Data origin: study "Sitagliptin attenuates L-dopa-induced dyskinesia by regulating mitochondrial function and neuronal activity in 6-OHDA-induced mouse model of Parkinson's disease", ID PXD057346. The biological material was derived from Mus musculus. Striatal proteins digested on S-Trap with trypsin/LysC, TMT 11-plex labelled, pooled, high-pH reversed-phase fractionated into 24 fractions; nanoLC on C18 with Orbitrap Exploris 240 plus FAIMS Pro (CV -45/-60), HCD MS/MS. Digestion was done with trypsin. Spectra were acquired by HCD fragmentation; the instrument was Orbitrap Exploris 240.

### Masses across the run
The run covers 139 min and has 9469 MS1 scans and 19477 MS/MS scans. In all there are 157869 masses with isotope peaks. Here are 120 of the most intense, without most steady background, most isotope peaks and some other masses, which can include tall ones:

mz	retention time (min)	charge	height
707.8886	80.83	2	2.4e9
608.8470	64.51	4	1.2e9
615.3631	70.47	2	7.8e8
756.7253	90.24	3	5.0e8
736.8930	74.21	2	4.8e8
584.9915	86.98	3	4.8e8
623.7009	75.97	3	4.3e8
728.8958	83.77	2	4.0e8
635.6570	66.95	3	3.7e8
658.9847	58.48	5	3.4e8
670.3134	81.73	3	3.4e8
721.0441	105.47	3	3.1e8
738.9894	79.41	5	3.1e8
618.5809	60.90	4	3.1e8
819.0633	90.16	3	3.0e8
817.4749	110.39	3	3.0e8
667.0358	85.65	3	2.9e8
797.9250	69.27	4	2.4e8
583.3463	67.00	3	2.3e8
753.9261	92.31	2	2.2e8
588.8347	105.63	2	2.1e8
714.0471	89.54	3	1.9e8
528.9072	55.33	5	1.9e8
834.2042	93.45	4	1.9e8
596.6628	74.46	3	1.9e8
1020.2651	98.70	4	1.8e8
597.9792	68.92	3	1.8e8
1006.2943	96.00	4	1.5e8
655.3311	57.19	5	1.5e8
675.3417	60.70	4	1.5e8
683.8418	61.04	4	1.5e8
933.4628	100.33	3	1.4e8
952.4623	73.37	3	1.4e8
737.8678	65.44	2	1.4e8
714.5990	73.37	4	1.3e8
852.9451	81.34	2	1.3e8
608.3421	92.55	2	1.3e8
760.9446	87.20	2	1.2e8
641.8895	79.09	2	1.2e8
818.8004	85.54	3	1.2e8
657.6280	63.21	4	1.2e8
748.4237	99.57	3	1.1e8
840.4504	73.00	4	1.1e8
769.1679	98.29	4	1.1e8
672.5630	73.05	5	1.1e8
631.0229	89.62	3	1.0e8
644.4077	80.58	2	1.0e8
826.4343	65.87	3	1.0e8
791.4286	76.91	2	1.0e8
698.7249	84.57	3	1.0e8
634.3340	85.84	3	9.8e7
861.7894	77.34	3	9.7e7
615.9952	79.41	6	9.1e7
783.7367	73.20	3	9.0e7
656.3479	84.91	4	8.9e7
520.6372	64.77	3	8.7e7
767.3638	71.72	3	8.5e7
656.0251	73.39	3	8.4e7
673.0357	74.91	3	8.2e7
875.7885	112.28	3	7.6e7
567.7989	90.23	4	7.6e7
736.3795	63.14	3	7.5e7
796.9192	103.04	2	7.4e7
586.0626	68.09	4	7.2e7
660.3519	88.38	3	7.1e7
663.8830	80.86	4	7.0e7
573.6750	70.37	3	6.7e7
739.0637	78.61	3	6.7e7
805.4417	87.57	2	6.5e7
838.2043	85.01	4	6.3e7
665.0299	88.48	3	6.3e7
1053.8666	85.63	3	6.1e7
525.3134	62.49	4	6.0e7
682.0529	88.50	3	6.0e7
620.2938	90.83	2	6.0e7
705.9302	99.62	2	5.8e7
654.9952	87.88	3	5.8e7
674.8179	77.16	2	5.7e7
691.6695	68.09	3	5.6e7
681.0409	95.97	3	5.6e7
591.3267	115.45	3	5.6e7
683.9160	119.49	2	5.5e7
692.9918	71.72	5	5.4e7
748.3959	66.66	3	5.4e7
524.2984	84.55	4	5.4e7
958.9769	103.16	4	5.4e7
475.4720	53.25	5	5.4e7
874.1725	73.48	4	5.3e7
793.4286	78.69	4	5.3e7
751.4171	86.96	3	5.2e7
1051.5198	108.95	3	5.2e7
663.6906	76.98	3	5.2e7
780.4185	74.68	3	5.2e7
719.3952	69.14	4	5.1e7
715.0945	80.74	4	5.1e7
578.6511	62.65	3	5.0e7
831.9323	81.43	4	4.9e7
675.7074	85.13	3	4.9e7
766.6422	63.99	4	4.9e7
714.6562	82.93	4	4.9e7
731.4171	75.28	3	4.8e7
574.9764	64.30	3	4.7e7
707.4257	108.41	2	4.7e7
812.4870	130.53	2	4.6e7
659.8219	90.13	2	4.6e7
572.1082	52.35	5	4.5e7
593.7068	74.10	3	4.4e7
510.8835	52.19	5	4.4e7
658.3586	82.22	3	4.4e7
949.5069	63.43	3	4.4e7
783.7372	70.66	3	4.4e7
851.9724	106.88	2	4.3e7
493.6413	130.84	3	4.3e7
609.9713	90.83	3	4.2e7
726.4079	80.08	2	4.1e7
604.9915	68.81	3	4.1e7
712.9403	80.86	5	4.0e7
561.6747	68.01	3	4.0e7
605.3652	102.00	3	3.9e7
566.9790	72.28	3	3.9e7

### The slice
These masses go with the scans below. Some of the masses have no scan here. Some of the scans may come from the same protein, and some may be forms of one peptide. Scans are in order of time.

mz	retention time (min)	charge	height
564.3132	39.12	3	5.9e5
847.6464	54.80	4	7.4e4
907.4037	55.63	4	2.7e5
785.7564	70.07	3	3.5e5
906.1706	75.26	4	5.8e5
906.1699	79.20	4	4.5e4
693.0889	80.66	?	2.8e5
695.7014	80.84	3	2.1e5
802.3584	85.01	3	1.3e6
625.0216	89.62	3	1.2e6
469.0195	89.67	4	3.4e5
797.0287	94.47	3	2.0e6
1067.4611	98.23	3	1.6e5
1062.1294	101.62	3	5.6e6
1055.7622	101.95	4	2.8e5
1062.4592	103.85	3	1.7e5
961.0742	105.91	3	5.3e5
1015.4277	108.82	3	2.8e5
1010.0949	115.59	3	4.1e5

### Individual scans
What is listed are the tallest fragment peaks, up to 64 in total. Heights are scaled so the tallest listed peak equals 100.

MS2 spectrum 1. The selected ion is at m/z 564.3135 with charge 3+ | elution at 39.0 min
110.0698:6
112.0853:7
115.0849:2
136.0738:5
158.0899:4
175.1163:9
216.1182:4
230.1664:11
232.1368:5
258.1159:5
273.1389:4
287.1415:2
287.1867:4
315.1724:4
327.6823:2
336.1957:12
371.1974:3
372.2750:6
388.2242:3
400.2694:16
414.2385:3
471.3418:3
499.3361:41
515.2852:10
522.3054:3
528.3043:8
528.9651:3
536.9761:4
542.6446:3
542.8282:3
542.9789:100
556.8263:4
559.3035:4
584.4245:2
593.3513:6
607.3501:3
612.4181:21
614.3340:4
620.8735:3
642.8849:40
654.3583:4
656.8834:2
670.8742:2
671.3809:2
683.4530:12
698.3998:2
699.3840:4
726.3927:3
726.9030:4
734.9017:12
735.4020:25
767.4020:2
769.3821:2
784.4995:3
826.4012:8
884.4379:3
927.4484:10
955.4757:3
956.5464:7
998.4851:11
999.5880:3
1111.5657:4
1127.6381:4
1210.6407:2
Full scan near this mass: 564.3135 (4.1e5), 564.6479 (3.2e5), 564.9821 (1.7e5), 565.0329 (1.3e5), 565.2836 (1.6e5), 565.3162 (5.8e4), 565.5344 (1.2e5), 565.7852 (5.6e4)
Candidate sequences:
1. (+229.16)-GIVIATGDRTVM(+15.99)GR 0.99
Peaks accounted for:
precursor-CH4SO^3: 542.9789
b3: 499.3361
b4: 612.4181
b2: 400.2694
b5: 683.4530
intact tag: 230.1664
y5-CH4SO: 515.2852
y1: 175.1163
Imm-R-NH3: 112.0853
b8: 956.5464
a2: 372.2750
y2: 232.1368
b1: 287.1867
b9^2: 556.8263
y3-CH4SO: 315.1724
y1-NH3: 158.0899
a3: 471.3418
y4-CH4SO: 414.2385
b6: 784.4995
b10^2: 607.3501
a4: 584.4245
y6-CH4SO: 671.3809
b11^2: 656.8834

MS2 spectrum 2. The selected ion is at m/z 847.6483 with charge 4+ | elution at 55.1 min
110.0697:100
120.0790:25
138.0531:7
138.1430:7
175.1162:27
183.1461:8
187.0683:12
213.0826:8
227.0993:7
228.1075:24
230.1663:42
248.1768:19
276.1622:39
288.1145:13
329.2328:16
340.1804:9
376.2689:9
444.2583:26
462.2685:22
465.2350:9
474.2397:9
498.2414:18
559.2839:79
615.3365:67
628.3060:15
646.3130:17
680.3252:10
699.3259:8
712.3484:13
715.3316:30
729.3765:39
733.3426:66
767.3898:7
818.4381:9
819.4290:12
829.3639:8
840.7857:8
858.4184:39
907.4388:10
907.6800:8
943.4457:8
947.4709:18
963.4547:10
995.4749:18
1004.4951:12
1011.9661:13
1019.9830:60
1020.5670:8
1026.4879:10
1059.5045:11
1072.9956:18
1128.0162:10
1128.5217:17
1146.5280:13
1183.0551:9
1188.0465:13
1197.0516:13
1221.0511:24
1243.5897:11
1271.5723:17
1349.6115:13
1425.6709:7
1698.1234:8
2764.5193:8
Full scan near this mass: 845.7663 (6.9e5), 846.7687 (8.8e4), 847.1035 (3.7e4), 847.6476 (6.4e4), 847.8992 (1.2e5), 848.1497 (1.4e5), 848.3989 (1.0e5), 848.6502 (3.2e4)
Candidate sequences:
1. (+229.16)-VDN(+0.98)SSLTGESEPQTRSPEFTHENPLETR 0.99
Peaks accounted for:
Imm-H: 110.0697
b3: 559.2839
y5: 615.3365
b5: 733.3426
y17^2: 1019.9830
intact tag: 230.1663
y6: 729.3765
y2: 276.1622
y7: 858.4184
b5-H2O: 715.3316
y1: 175.1162
b2: 444.2583
Imm-F: 120.0790
y21^2: 1221.0511
y8: 995.4749
b7: 947.4709
b18^2: 1072.9956
y8^2: 498.2414
y19^2 13C: 1128.5217
y22^2: 1271.5723
b4: 646.3130
b1: 329.2328
b4-H2O: 628.3060
b20^2: 1197.0516
y6-NH3: 712.3484
int. TGE: 288.1145
b11: 1349.6115
b19^2: 1146.5280
b20-H2O^2: 1188.0465
b8: 1004.4951
int. GE: 187.0683
y10: 1243.5897
y15^2: 907.4388
y17^3: 680.3252
y19^2: 1128.0162
int. PLE: 340.1804
int. EP: 227.0993

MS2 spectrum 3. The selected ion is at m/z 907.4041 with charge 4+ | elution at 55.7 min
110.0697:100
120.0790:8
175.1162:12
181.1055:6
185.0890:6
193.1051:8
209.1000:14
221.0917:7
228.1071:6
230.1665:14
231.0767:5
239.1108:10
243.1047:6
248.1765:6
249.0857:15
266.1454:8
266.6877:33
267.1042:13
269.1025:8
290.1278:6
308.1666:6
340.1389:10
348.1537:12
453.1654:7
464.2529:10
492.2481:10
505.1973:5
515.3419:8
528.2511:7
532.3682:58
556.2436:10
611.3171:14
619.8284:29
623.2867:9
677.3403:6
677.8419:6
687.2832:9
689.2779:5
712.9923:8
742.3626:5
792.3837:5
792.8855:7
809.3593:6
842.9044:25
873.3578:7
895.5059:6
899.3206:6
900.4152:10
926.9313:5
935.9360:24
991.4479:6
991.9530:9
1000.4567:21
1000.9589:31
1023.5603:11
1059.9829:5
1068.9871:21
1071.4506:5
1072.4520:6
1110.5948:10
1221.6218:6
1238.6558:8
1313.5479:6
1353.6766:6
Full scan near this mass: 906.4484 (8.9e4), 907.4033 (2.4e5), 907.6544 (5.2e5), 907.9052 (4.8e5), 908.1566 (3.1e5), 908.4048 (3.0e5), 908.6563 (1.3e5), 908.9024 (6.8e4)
Candidate sequences:
1. M(+15.99)TVAHMWFDNQIHEADTTEDQSGATFDK(+229.16)R 0.99
Peaks accounted for:
Imm-H: 110.0697
y2: 532.3682
y2^2: 266.6877
y16^2 13C: 1000.9589
y9^2: 619.8284
y13^2: 842.9044
y15^2: 935.9360
y17^2: 1068.9871
y16^2: 1000.4567
b2: 249.0857
y9-NH3^2: 611.3171
int. AH: 209.1000
intact tag: 230.1665
int. HE: 267.1042
y1: 175.1162
b3: 348.1537
y7: 1023.5603
y14^2: 900.4152
int. HE-CO: 239.1108
int. AHM: 340.1389
b5-CH4SO: 492.2481
y8: 1110.5948
b5: 556.2436
b6: 687.2832
y16-NH3^2: 991.9530
b6-CH4SO: 623.2867
y2-NH3: 515.3419
y17^3: 712.9923
y9: 1238.6558
Imm-F: 120.0790
int. HM: 269.1025
b7: 873.3578
y12^2 13C: 792.8855
int. HEAD: 453.1654
a2: 221.0917
a5: 528.2511
y10^2 13C: 677.8419
y10: 1353.6766
int. VAH: 308.1666
y5: 895.5059
int. NQ: 243.1047
b11-CH4SO: 1313.5479
int. AH-CO: 181.1055
b2-CH4SO: 185.0890
b7-CH4SO: 809.3593
y9-NH3: 1221.6218
y16-H2O^2: 991.4479
y10^2: 677.3403
b9-CH4SO 13C: 1072.4520
y12^2: 792.3837
b9-CH4SO: 1071.4506
int. FDNQ: 505.1973
b11^2: 689.2779
y15-H2O^2: 926.9313
y17-H2O^2: 1059.9829
b2-H2O: 231.0767

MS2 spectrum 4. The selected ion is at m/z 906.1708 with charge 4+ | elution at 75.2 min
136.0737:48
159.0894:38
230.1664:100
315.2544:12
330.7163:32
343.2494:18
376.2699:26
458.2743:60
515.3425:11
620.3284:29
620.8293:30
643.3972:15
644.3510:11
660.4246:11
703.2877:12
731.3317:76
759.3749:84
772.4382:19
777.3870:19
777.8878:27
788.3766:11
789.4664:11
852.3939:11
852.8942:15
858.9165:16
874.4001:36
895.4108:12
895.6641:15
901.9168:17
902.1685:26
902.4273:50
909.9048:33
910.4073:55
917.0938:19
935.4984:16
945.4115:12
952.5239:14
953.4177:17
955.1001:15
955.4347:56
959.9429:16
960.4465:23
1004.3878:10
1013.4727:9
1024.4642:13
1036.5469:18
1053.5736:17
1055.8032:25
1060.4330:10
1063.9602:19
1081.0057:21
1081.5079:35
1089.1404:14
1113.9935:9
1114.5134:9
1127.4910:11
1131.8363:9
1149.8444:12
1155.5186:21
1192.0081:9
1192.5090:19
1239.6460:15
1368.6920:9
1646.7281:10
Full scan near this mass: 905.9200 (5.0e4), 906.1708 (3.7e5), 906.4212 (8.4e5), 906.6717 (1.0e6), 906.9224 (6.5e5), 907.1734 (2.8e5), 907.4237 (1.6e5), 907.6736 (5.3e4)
Candidate sequences:
1. (+229.16)-LDWDDRTTNDLEDSYGQEWTYEQRK(+229.16) 0.99
Peaks accounted for:
intact tag: 230.1664
b4: 759.3749
b10^2: 731.3317
b2: 458.2743
b13^2 13C: 910.4073
y12^2: 902.4273
Imm-Y: 136.0737
Imm-W: 159.0894
b5: 874.4001
y15^2 13C: 1081.5079
b13^2: 909.9048
y3^2: 330.7163
y7^2 13C: 620.8293
y7^2: 620.3284
y10^2 13C: 777.8878
precursor-NH3^4 13C: 902.1685
y1: 376.2699
y13^2 13C: 960.4465
y15^2: 1081.0057
y10^2: 777.3870
b18^2 13C: 1192.5090
y4-NH3: 772.4382
y6-NH3: 1036.5469
b1: 343.2494
b14^2: 953.4177
y6: 1053.5736
precursor-NH3^4: 901.9168
y5-NH3: 935.4984
y13^2: 959.9429
y11^2: 858.9165
b12^2 13C: 852.8942
y3-NH3: 643.3972
y21^3: 955.1001
y7: 1239.6460
y5: 952.5239
y14^2: 1024.4642
a1: 315.2544
b3: 644.3510
y3: 660.4246
y4: 789.4664
b12^2: 852.3939
y2-NH3: 515.3425
b17^2: 1127.4910
b7-NH3: 1114.5134
b6-NH3: 1013.4727
b18^2: 1192.0081
y8: 1368.6920

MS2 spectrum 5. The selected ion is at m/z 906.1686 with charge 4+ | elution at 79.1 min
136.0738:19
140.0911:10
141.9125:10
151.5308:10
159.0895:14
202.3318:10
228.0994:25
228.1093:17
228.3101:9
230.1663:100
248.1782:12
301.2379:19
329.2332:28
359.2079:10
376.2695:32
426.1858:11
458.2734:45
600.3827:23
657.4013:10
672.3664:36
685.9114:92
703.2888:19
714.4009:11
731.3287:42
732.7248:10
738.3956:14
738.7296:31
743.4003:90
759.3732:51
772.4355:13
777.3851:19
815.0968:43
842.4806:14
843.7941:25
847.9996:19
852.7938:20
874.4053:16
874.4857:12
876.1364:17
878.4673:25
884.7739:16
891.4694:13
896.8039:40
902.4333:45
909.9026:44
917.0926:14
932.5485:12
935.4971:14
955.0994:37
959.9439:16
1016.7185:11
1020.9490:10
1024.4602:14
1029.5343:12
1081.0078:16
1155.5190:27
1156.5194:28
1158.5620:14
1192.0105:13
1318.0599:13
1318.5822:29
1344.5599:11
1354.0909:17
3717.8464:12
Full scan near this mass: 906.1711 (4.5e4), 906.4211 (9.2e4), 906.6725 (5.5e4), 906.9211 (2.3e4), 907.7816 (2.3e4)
Same precursor as scan 4, but 4 min later. Recurring here: that scan's b18^2, y1, y10^2, y12^2, y13^2, y14^2, y15^2 and y21^3.
Candidate sequences:
1. (+229.16)-LDWDDRTTNDLEDSYGQEWTYEQRK(+229.16) 0.90
Peaks accounted for:
intact tag: 230.1663
b4: 759.3732
b2: 458.2734
y12^2: 902.4333
b13^2: 909.9026
b10^2: 731.3287
y21^3: 955.0994
y1: 376.2695
Imm-Y: 136.0738
y10^2: 777.3851
y13^2: 959.9439
y15^2: 1081.0078
b5: 874.4053
y14^2: 1024.4602
Imm-W: 159.0895
y5-NH3: 935.4971
y4-NH3: 772.4355
b18^2: 1192.0105

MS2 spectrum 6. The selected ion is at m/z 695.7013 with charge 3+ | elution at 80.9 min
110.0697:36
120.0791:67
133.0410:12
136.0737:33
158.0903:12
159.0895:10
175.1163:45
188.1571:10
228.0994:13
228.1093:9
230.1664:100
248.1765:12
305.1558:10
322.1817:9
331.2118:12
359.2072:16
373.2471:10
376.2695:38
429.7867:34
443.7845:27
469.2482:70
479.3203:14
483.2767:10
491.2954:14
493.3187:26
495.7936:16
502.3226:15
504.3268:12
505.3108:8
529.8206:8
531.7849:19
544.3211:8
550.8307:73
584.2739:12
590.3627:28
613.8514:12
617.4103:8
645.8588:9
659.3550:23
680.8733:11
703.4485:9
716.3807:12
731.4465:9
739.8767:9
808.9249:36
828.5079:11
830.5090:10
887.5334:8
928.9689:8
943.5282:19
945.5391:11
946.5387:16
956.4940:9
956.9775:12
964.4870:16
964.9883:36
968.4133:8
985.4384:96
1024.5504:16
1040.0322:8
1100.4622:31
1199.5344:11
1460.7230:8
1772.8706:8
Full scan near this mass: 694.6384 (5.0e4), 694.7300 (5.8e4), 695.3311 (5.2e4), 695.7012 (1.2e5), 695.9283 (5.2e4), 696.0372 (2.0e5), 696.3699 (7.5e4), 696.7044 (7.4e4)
Candidate sequences:
1. (+229.16)-EGK(+229.16)LVN(+0.98)GC(+57.02)ALN(+0.98)FFR 0.99
Peaks accounted for:
intact tag: 230.1664
y8: 985.4384
b6^2: 550.8307
y3: 469.2482
Imm-F: 120.0791
y1: 175.1163
b11^2: 808.9249
y9: 1100.4622
b4^2: 443.7845
b5^2: 493.3187
b8^2: 659.3550
b1: 359.2072
Imm-C(cam): 133.0410
y1-NH3: 158.0903
y4: 584.2739
a1: 331.2118
y10: 1199.5344
y2-NH3: 305.1558
y2: 322.1817
y8-NH3: 968.4133

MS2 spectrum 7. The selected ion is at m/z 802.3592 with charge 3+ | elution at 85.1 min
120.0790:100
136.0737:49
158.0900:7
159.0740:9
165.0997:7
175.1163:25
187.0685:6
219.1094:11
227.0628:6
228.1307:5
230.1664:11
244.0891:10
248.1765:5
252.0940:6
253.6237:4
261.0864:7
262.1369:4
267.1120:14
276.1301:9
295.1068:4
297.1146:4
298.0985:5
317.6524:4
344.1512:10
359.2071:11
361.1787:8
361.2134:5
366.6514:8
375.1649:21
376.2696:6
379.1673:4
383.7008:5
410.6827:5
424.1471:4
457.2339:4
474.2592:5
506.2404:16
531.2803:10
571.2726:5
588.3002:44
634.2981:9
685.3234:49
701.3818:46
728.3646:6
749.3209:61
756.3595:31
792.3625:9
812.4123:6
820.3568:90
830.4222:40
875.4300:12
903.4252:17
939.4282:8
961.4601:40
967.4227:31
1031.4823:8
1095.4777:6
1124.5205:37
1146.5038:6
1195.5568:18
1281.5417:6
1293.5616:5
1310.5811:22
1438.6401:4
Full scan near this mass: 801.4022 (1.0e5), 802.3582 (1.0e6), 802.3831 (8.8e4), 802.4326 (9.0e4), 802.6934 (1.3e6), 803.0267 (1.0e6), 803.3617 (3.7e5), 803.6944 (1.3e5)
Candidate sequences:
1. (+229.16)-EM(+15.99)QDAFQN(+0.98)AYMELGGLGER 0.99
Peaks accounted for:
Imm-F: 120.0790
b5: 820.3568
b4: 749.3209
b4-CH4SO: 685.3234
Imm-Y: 136.0737
y7: 701.3818
y6: 588.3002
y8: 830.4222
y9: 961.4601
y10: 1124.5205
b5-CH4SO: 756.3595
b6: 967.4227
y1: 175.1163
y12: 1310.5811
y11: 1195.5568
b6-CH4SO: 903.4252
b2: 506.2404
int. YM-CO: 267.1120
int. AF: 219.1094
b1: 359.2071
intact tag: 230.1664
int. QD: 244.0891
y3-NH3: 344.1512
y5: 531.2803
a5: 792.3625
int. DA-CO: 159.0740
int. FQ: 276.1301
b3: 634.2981
y3: 361.1787
a6: 939.4282
b7-CH4SO: 1031.4823
int. ME: 261.0864
y1-NH3: 158.0900
b7: 1095.4777
b9: 1281.5417
b8-CH4SO: 1146.5038
int. DA: 187.0685
y8-H2O: 812.4123
int. LGG: 228.1307
y12-NH3: 1293.5616
y6-NH3: 571.2726
y4: 474.2592
int. YM: 295.1068
y13: 1438.6401
int. YME: 424.1471
y4-NH3: 457.2339

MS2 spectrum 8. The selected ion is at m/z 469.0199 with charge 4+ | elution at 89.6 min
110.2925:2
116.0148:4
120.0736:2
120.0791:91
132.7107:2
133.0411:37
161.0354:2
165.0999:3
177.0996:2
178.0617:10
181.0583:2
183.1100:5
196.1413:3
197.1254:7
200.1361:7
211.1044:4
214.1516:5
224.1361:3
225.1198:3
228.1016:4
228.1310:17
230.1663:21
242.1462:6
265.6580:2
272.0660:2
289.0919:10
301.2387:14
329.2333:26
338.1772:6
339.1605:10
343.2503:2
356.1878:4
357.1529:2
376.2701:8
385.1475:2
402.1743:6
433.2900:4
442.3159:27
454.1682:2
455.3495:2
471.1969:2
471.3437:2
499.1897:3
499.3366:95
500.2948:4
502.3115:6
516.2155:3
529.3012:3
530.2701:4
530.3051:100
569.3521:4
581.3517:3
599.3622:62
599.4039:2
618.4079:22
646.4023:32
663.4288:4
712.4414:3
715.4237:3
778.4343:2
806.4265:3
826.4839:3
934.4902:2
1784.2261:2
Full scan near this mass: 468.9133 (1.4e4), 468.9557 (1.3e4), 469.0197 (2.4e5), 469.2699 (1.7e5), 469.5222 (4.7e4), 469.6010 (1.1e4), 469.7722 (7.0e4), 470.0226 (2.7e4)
Candidate sequences:
1. (+229.16)-VLGFC(+57.02)QLNLPS(-18.01)GK(+229.16) 0.90
Peaks accounted for:
b3: 499.3366
Imm-F: 120.0791
y4: 599.3622
Imm-C(cam): 133.0411
b4: 646.4023
b2: 442.3159
b1: 329.2333
a4: 618.4079
intact tag: 230.1663
int. LN: 228.1310
a1: 301.2387
int. C(+57.02)Q: 289.0919
y1: 376.2701
int. LN-CO: 200.1361
int. C(+57.02)QL: 402.1743
y3: 502.3115
int. QL: 242.1462
int. QL-CO: 214.1516
y2: 433.2900
int. QLN: 356.1878
int. C(+57.02)QLN: 516.2155
b5: 806.4265
y4-H2O: 581.3517
y6: 826.4839
y5: 712.4414
b6: 934.4902
a5: 778.4343
a3: 471.3437

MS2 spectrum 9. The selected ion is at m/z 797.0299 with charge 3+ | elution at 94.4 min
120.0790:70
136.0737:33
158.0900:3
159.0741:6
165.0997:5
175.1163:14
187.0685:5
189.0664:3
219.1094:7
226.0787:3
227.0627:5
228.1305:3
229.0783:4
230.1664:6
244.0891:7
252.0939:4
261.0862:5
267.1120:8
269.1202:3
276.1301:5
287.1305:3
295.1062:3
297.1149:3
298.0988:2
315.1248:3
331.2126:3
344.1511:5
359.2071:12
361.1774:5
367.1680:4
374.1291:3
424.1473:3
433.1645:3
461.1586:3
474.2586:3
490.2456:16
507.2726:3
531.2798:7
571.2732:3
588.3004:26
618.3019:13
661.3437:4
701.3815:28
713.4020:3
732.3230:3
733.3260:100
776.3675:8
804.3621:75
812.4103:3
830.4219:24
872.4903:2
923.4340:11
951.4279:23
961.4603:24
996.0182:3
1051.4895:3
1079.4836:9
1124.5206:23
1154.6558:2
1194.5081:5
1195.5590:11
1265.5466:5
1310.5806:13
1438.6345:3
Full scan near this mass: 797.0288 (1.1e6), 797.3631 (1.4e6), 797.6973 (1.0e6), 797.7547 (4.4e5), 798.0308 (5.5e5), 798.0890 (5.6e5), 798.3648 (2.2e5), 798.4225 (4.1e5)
Compared with scan 7, this peptide measures about 15.99 Da lighter. The peaks in common include scan 7's y6, y7, y8, y9, y10, y11, y12 and y13. Shifted by that mass: that scan's b2 to 490.2456, b3 to 618.3019, b4 to 733.3260, b5 to 804.3621, b6 to 951.4279.
Candidate sequences:
1. (+229.16)-EMQDAFQN(+0.98)AYMELGGLGER 0.99
Peaks accounted for:
b4: 733.3260
b5: 804.3621
Imm-F: 120.0790
Imm-Y: 136.0737
y7: 701.3815
y6: 588.3004
y9: 961.4603
y8: 830.4219
b6: 951.4279
y10: 1124.5206
b2: 490.2456
y1: 175.1163
y12: 1310.5806
b3: 618.3019
b1: 359.2071
a6: 923.4340
y11: 1195.5590
b7: 1079.4836
int. YM-CO: 267.1120
a5: 776.3675
int. AF: 219.1094
y5: 531.2798
int. QD: 244.0891
intact tag: 230.1664
int. DA-CO: 159.0741
int. FQ: 276.1301
b8: 1194.5081
y3: 361.1774
int. DA: 187.0685
y3-NH3: 344.1511
int. ME: 261.0862
b9: 1265.5466
y1-NH3: 158.0900
int. YM: 295.1062
y8-H2O: 812.4103
int. YME: 424.1473
y6-NH3: 571.2732
y13: 1438.6345
int. LGG: 228.1305
int. QDA: 315.1248
a1: 331.2126
y2-NH3: 287.1305
y4: 474.2586
a7: 1051.4895

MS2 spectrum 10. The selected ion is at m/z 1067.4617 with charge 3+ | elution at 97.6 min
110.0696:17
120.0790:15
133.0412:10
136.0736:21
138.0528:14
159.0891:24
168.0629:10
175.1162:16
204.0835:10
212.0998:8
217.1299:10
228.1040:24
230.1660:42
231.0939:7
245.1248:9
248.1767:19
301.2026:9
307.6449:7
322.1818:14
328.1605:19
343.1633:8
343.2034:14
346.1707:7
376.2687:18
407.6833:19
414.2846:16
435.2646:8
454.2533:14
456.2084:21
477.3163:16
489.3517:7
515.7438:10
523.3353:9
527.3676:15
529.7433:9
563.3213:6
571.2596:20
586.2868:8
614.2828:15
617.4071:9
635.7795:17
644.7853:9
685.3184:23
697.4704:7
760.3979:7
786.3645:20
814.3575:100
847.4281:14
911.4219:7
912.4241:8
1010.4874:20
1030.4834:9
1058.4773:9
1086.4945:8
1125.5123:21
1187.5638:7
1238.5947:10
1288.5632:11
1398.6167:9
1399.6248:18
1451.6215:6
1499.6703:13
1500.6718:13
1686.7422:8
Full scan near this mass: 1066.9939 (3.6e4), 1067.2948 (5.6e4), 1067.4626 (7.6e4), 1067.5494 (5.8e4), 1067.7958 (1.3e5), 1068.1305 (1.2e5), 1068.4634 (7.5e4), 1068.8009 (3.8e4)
Candidate sequences:
1. (+229.16)-SHC(+57.02)AEPFTEYWTC(+57.02)LDYSNM(+15.99)QLFR 0.98
Peaks accounted for:
b5: 814.3575
intact tag: 230.1660
Imm-W: 159.0891
b4: 685.3184
b6^2: 456.2084
y9-CH4SO: 1125.5123
Imm-Y: 136.0736
a5: 786.3645
y8-CH4SO: 1010.4874
b8-H2O^2: 571.2596
b5^2: 407.6833
int. PFT-H2O: 328.1605
Imm-H: 110.0696
b9-H2O^2: 635.7795
y1: 175.1162
Imm-F: 120.0790
b3: 614.2828
y7-CH4SO: 847.4281
b2: 454.2533
y2: 322.1818
y12-CH4SO 13C: 1500.6718
y12-CH4SO: 1499.6703
b9: 1288.5632
Imm-C(cam): 133.0412
y10-CH4SO: 1238.5947
int. PF-CO: 217.1299
b9^2: 644.7853
y11-CH4SO: 1398.6167
a7: 1030.4834
b7: 1058.4773
int. PF: 245.1248
b7^2: 529.7433
b4^2: 343.1633
a3: 586.2868
y3: 435.2646
y6-CH4SO: 760.3979
int. TE: 231.0939
int. PFT: 346.1707
b3^2: 307.6449
b10: 1451.6215
y4: 563.3213

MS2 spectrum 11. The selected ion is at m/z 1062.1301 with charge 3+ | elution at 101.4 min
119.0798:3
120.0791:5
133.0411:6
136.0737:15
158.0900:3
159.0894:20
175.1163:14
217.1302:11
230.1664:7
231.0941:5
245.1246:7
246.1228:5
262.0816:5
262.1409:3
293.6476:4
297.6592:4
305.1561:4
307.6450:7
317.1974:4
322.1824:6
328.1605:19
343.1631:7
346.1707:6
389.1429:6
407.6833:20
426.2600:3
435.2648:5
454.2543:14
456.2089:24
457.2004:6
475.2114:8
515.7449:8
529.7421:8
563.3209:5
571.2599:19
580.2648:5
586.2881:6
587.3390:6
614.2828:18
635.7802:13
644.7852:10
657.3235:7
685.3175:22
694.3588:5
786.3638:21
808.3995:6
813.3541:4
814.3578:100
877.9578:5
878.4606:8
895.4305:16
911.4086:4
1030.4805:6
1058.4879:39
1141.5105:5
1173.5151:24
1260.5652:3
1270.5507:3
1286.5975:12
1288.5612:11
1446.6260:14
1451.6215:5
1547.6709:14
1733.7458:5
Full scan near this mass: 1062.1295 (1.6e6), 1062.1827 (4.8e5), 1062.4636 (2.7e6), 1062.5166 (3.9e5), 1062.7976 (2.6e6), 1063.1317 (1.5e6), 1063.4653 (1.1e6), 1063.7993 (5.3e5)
Compared with scan 10, this peptide measures about 15.99 Da lighter. The peaks in common include that scan's b7^2, b9, b9^2, b10, y1, y2, y3 and y4.
Candidate sequences:
1. (+229.16)-SHC(+57.02)AEPFTEYWTC(+57.02)LDYSNMQLFR 0.99
Peaks accounted for:
b5: 814.3578
y9: 1173.5151
b6^2: 456.2089
b4: 685.3175
a5: 786.3638
Imm-W: 159.0894
b5^2: 407.6833
int. PFT-H2O: 328.1605
b8-H2O^2: 571.2599
b3: 614.2828
y7: 895.4305
Imm-Y: 136.0737
y12: 1547.6709
y11: 1446.6260
y1: 175.1163
b2: 454.2543
b9-H2O^2: 635.7802
y10: 1286.5975
int. PF-CO: 217.1302
b9: 1288.5612
b9^2: 644.7852
b7^2: 529.7421
int. EPFT: 475.2114
b4^2: 343.1631
b3^2: 307.6450
int. PF: 245.1246
intact tag: 230.1664
a4: 657.3235
y6: 808.3995
int. PFT: 346.1707
y2: 322.1824
a3: 586.2881
Imm-C(cam): 133.0411
int. C(+57.02)LD: 389.1429
y5: 694.3588
Imm-F: 120.0791
y4: 563.3209
y3: 435.2648
b8^2: 580.2648
y13: 1733.7458
int. TE: 231.0941
b10: 1451.6215
int. TC(+57.02): 262.0816
b8-H2O: 1141.5105
y2-NH3: 305.1561
b6: 911.4086
b1: 317.1974
b9-H2O: 1270.5507
a9: 1260.5652
a2: 426.2600
y1-NH3: 158.0900

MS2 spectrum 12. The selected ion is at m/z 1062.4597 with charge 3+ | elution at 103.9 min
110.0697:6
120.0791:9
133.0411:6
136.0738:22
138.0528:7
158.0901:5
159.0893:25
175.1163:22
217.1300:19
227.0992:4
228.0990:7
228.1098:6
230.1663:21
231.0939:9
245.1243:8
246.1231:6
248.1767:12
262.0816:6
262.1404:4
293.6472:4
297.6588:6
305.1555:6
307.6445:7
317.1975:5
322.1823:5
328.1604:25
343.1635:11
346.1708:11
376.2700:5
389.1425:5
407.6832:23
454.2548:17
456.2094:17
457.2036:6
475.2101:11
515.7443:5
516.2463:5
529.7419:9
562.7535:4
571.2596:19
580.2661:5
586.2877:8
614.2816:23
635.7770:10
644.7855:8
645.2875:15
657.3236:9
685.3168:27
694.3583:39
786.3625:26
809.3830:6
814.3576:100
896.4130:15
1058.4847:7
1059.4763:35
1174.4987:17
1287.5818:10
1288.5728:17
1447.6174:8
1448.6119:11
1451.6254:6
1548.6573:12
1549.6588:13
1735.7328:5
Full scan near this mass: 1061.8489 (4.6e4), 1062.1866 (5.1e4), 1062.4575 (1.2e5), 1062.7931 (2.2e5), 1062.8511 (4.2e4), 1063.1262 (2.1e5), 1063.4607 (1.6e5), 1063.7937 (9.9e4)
Compared with scan 11, the neutral mass is about 0.99 Da heavier. Recurring here: that scan's b7^2, b8^2, b9, b9^2, b10, y1, y2 and y5. Shifted by that mass: that scan's y6 to 809.3830, y7 to 896.4130, y9 to 1174.4987, y10 to 1287.5818, y11 to 1447.6174.
Candidate sequences:
1. (+229.16)-SHC(+57.02)AEPFTEYWTC(+57.02)LDYSN(+0.98)MQLFR 0.98
Peaks accounted for:
b5: 814.3576
y5: 694.3583
y8: 1059.4763
b4: 685.3168
a5: 786.3625
Imm-W: 159.0893
int. PFT-H2O: 328.1604
b3: 614.2816
b5^2: 407.6832
y1: 175.1163
Imm-Y: 136.0738
intact tag: 230.1663
b8-H2O^2: 571.2596
int. PF-CO: 217.1300
b2: 454.2548
b9: 1288.5728
b6^2: 456.2094
y9: 1174.4987
y7: 896.4130
y12 13C: 1549.6588
y12: 1548.6573
b4^2: 343.1635
int. EPFT: 475.2101
int. PFT: 346.1708
y11 13C: 1448.6119
b9-H2O^2: 635.7770
y10: 1287.5818
a4: 657.3236
b7^2: 529.7419
int. TE: 231.0939
Imm-F: 120.0791
b9^2: 644.7855
a3: 586.2877
int. PF: 245.1243
y11: 1447.6174
b7: 1058.4847
b3^2: 307.6445
int. TC(+57.02): 262.0816
Imm-C(cam): 133.0411
y6: 809.3830
y2-NH3: 305.1555
Imm-H: 110.0697
b10: 1451.6254
y1-NH3: 158.0901
int. C(+57.02)LD: 389.1425
b8^2: 580.2661
y2: 322.1823
b1: 317.1975
int. EP: 227.0992

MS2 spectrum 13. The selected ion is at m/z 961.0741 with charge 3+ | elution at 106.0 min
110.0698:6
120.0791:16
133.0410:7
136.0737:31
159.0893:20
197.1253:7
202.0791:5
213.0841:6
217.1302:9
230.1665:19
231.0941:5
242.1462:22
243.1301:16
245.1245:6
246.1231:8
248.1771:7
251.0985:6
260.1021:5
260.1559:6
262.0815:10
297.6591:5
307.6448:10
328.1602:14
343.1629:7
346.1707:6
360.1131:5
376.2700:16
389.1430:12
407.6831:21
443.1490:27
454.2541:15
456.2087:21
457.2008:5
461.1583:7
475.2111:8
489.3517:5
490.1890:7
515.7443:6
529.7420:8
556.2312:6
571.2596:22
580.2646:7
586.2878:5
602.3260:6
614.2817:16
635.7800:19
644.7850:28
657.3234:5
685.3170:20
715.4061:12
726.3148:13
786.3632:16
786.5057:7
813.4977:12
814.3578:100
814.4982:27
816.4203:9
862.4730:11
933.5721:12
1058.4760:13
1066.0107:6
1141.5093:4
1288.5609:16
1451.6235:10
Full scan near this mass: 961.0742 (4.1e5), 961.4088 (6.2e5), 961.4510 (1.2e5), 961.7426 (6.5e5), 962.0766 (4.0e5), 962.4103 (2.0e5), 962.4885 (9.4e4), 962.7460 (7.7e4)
Against scan 11, this peptide measures about 303.17 Da lighter. Recurring here: scan 11's b5, b5^2, b6^2, b7^2, b8^2, b9, b9^2 and b10. Moved by the same mass: scan 11's y4 to 260.1559 (y2 here).
Candidate sequences:
1. (+229.16)-SHC(+57.02)AEPFTEYWTC(+57.02)LDYSNMQL 0.99
Peaks accounted for:
b5: 814.3578
Imm-Y: 136.0737
b9^2: 644.7850
y2-H2O: 242.1462
b8-H2O^2: 571.2596
b6^2: 456.2087
b5^2: 407.6831
Imm-W: 159.0893
b4: 685.3170
b9-H2O^2: 635.7800
intact tag: 230.1665
a5: 786.3632
y2-NH3: 243.1301
Imm-F: 120.0791
b9: 1288.5609
b3: 614.2817
b2: 454.2541
int. PFT-H2O: 328.1602
b7: 1058.4760
b10^2: 726.3148
int. C(+57.02)LD: 389.1430
int. TC(+57.02): 262.0815
b3^2: 307.6448
b10: 1451.6235
int. PF-CO: 217.1302
int. EPFT: 475.2111
b7^2: 529.7420
b8^2: 580.2646
Imm-C(cam): 133.0410
int. TC(+57.02)LD: 490.1890
b4^2: 343.1629
y2: 260.1559
Imm-H: 110.0698
int. PFT: 346.1707
int. YS: 251.0985
int. TE-H2O: 213.0841
int. PF: 245.1245
int. SN: 202.0791
int. TE: 231.0941
a3: 586.2878
int. MQ: 260.1021
a4: 657.3234
b8-H2O: 1141.5093

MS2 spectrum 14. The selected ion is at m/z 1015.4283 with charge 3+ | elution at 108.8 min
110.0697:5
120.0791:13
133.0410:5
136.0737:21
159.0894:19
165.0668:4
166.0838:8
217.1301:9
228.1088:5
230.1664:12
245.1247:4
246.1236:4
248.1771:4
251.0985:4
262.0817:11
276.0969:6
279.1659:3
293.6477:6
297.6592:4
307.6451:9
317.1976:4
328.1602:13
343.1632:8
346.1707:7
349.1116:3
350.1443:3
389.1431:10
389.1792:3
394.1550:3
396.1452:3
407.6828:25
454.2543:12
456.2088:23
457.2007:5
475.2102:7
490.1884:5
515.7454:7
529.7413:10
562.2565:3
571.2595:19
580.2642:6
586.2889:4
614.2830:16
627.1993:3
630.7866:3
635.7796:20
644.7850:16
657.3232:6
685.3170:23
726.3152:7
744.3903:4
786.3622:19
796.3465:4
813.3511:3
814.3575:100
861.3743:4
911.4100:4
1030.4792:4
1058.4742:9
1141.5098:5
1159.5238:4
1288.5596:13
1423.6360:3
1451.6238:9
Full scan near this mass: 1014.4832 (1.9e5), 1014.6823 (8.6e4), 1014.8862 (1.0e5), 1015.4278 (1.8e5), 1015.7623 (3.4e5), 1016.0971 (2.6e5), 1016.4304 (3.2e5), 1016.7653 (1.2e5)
Compared with scan 10, the neutral mass is about 156.10 Da lighter. The peaks in common include that scan's b5, b5^2, b6^2, b7, b7^2, b9, b9^2 and b10. Moved by the same mass: that scan's y2 to 166.0838 (y1 here), y3 to 279.1659 (y2 here).
Candidate sequences:
1. (+229.16)-SHC(+57.02)AEPFTEYWTC(+57.02)LDYSNM(+15.99)QLF 0.80
2. (+229.16)-SHC(+57.02)AEPFTEYW(+15.99)TC(+57.02)LDYSNMQLF 0.15
The site of the modification is ambiguous.
Fragments explained for the first candidate:
b5: 814.3575
b5^2: 407.6828
b4: 685.3170
b6^2: 456.2088
Imm-Y: 136.0737
b9-H2O^2: 635.7796
b8-H2O^2: 571.2595
a5: 786.3622
Imm-W: 159.0894
b9^2: 644.7850
b3: 614.2830
b9: 1288.5596
int. PFT-H2O: 328.1602
Imm-F: 120.0791
b2: 454.2543
intact tag: 230.1664
int. TC(+57.02): 262.0817
b7^2: 529.7413
int. C(+57.02)LD: 389.1431
int. PF-CO: 217.1301
b7: 1058.4742
b10: 1451.6238
b3^2: 307.6451
b4^2: 343.1632
y1: 166.0838
int. EPFT: 475.2102
int. PFT: 346.1707
b10^2: 726.3152
b8^2: 580.2642
int. M(+15.99)Q: 276.0969
a4: 657.3232
Imm-H: 110.0697
int. TC(+57.02)LD: 490.1884
Imm-C(cam): 133.0410
b8-H2O: 1141.5098
b5-H2O: 796.3465
a7: 1030.4792
a3: 586.2889
b6: 911.4100
b1: 317.1976
int. PF: 245.1247
int. YS: 251.0985
b8: 1159.5238
y2: 279.1659
int. TEY: 394.1550
int. YW: 350.1443
a10: 1423.6360
int. SNM(+15.99): 349.1116
int. M(+15.99)QL: 389.1792

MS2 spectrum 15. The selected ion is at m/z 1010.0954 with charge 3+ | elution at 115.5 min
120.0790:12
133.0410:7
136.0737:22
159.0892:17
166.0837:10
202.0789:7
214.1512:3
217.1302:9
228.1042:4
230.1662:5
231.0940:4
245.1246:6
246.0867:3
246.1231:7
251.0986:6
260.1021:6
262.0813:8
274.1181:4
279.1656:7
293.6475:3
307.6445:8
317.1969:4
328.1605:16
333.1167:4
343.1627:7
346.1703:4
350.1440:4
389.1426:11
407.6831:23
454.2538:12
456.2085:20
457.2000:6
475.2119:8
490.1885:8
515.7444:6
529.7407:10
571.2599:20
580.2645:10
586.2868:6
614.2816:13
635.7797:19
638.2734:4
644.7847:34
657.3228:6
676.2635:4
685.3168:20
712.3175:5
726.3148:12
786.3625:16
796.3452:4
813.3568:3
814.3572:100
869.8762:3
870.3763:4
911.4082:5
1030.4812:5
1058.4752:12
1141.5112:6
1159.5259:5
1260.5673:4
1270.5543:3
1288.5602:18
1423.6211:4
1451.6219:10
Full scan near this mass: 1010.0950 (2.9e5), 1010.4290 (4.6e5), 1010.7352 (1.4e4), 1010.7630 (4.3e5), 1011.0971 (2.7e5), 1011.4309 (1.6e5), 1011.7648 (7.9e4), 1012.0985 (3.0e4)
Against scan 13, this peptide measures about 147.06 Da heavier. Recurring here: that scan's b6^2, b7, b7^2, b8^2, b9, b9^2, b10 and b10^2.
Candidate sequences:
1. (+229.16)-SHC(+57.02)AEPFTEYWTC(+57.02)LDYSNMQLF 0.99
Peaks accounted for:
b5: 814.3572
b9^2: 644.7847
b5^2: 407.6831
Imm-Y: 136.0737
b8-H2O^2: 571.2599
b4: 685.3168
b6^2: 456.2085
b9-H2O^2: 635.7797
b9: 1288.5602
Imm-W: 159.0892
a5: 786.3625
int. PFT-H2O: 328.1605
b3: 614.2816
b10^2: 726.3148
Imm-F: 120.0790
b7: 1058.4752
b2: 454.2538
int. C(+57.02)LD: 389.1426
b7^2: 529.7407
b10: 1451.6219
y1: 166.0837
b8^2: 580.2645
int. PF-CO: 217.1302
int. TC(+57.02): 262.0813
int. EPFT: 475.2119
b3^2: 307.6445
int. TC(+57.02)LD: 490.1885
b4^2: 343.1627
y2: 279.1656
int. SN: 202.0789
Imm-C(cam): 133.0410
int. C(+57.02)L-CO: 246.1231
int. YS: 251.0986
int. MQ: 260.1021
a4: 657.3228
int. PF: 245.1246
b8-H2O: 1141.5112
a3: 586.2868
intact tag: 230.1662
a7: 1030.4812
b8: 1159.5259
b6: 911.4082
int. PFT: 346.1703
a9: 1260.5673
int. C(+57.02)L: 274.1181
int. YW: 350.1440
b5-H2O: 796.3452
a10: 1423.6211
int. PFTEY: 638.2734
b12^2 13C: 870.3763
int. SNM: 333.1167
b1: 317.1969
int. TE: 231.0940
b9-H2O: 1270.5543
b12^2: 869.8762
int. NM: 246.0867

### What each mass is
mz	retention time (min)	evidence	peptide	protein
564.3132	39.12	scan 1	(+229.16)-GIVIATGDRTVM(+15.99)GR	Atp1a2
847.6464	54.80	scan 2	(+229.16)-VDN(+0.98)SSLTGESEPQTRSPEFTHENPLETR	Atp1a2
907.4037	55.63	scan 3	M(+15.99)TVAHMWFDNQIHEADTTEDQSGATFDK(+229.16)R	Atp1a2
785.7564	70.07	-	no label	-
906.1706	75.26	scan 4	(+229.16)-LDWDDRTTNDLEDSYGQEWTYEQRK(+229.16)	Atp1a2
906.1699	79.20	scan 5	(+229.16)-LDWDDRTTNDLEDSYGQEWTYEQRK(+229.16)	Atp1a2
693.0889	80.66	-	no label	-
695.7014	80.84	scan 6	(+229.16)-EGK(+229.16)LVN(+0.98)GC(+57.02)ALN(+0.98)FFR	Ndufa8
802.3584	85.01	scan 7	(+229.16)-EM(+15.99)QDAFQN(+0.98)AYMELGGLGER	Atp1a2
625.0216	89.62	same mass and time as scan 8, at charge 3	(+229.16)-VLGFC(+57.02)QLNLPS(-18.01)GK(+229.16)	Atp1a2
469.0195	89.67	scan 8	(+229.16)-VLGFC(+57.02)QLNLPS(-18.01)GK(+229.16)	Atp1a2
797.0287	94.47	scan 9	(+229.16)-EMQDAFQN(+0.98)AYMELGGLGER	Atp1a2
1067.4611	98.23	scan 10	(+229.16)-SHC(+57.02)AEPFTEYWTC(+57.02)LDYSNM(+15.99)QLFR	Ndufa8
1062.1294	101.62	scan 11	(+229.16)-SHC(+57.02)AEPFTEYWTC(+57.02)LDYSNMQLFR	Ndufa8
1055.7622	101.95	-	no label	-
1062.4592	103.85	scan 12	(+229.16)-SHC(+57.02)AEPFTEYWTC(+57.02)LDYSN(+0.98)MQLFR	Ndufa8
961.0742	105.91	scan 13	(+229.16)-SHC(+57.02)AEPFTEYWTC(+57.02)LDYSNMQL	Ndufa8
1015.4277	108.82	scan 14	(+229.16)-SHC(+57.02)AEPFTEYWTC(+57.02)LDYSNM(+15.99)QLF (site uncertain)	Ndufa8
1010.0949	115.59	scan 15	(+229.16)-SHC(+57.02)AEPFTEYWTC(+57.02)LDYSNMQLF	Ndufa8

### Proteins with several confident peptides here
- Scans 1, 2, 3, 4, 5, 7, 8 and 9: 6 peptides of Sodium/potassium-transporting ATPase subunit alpha-2 (Atp1a2, Q6PIE5). These scans cover residues 211-238, 254-267, 384-412, 530-561 and 885-909 of its 1020 residues.
- Scans 6, 10, 11, 12, 13, 14 and 15: 4 peptides of NADH dehydrogenase [ubiquinone] 1 alpha subcomplex subunit 8 (Ndufa8, Q9DCJ5). These scans cover residues 59-72 and 76-98 of its 172 residues.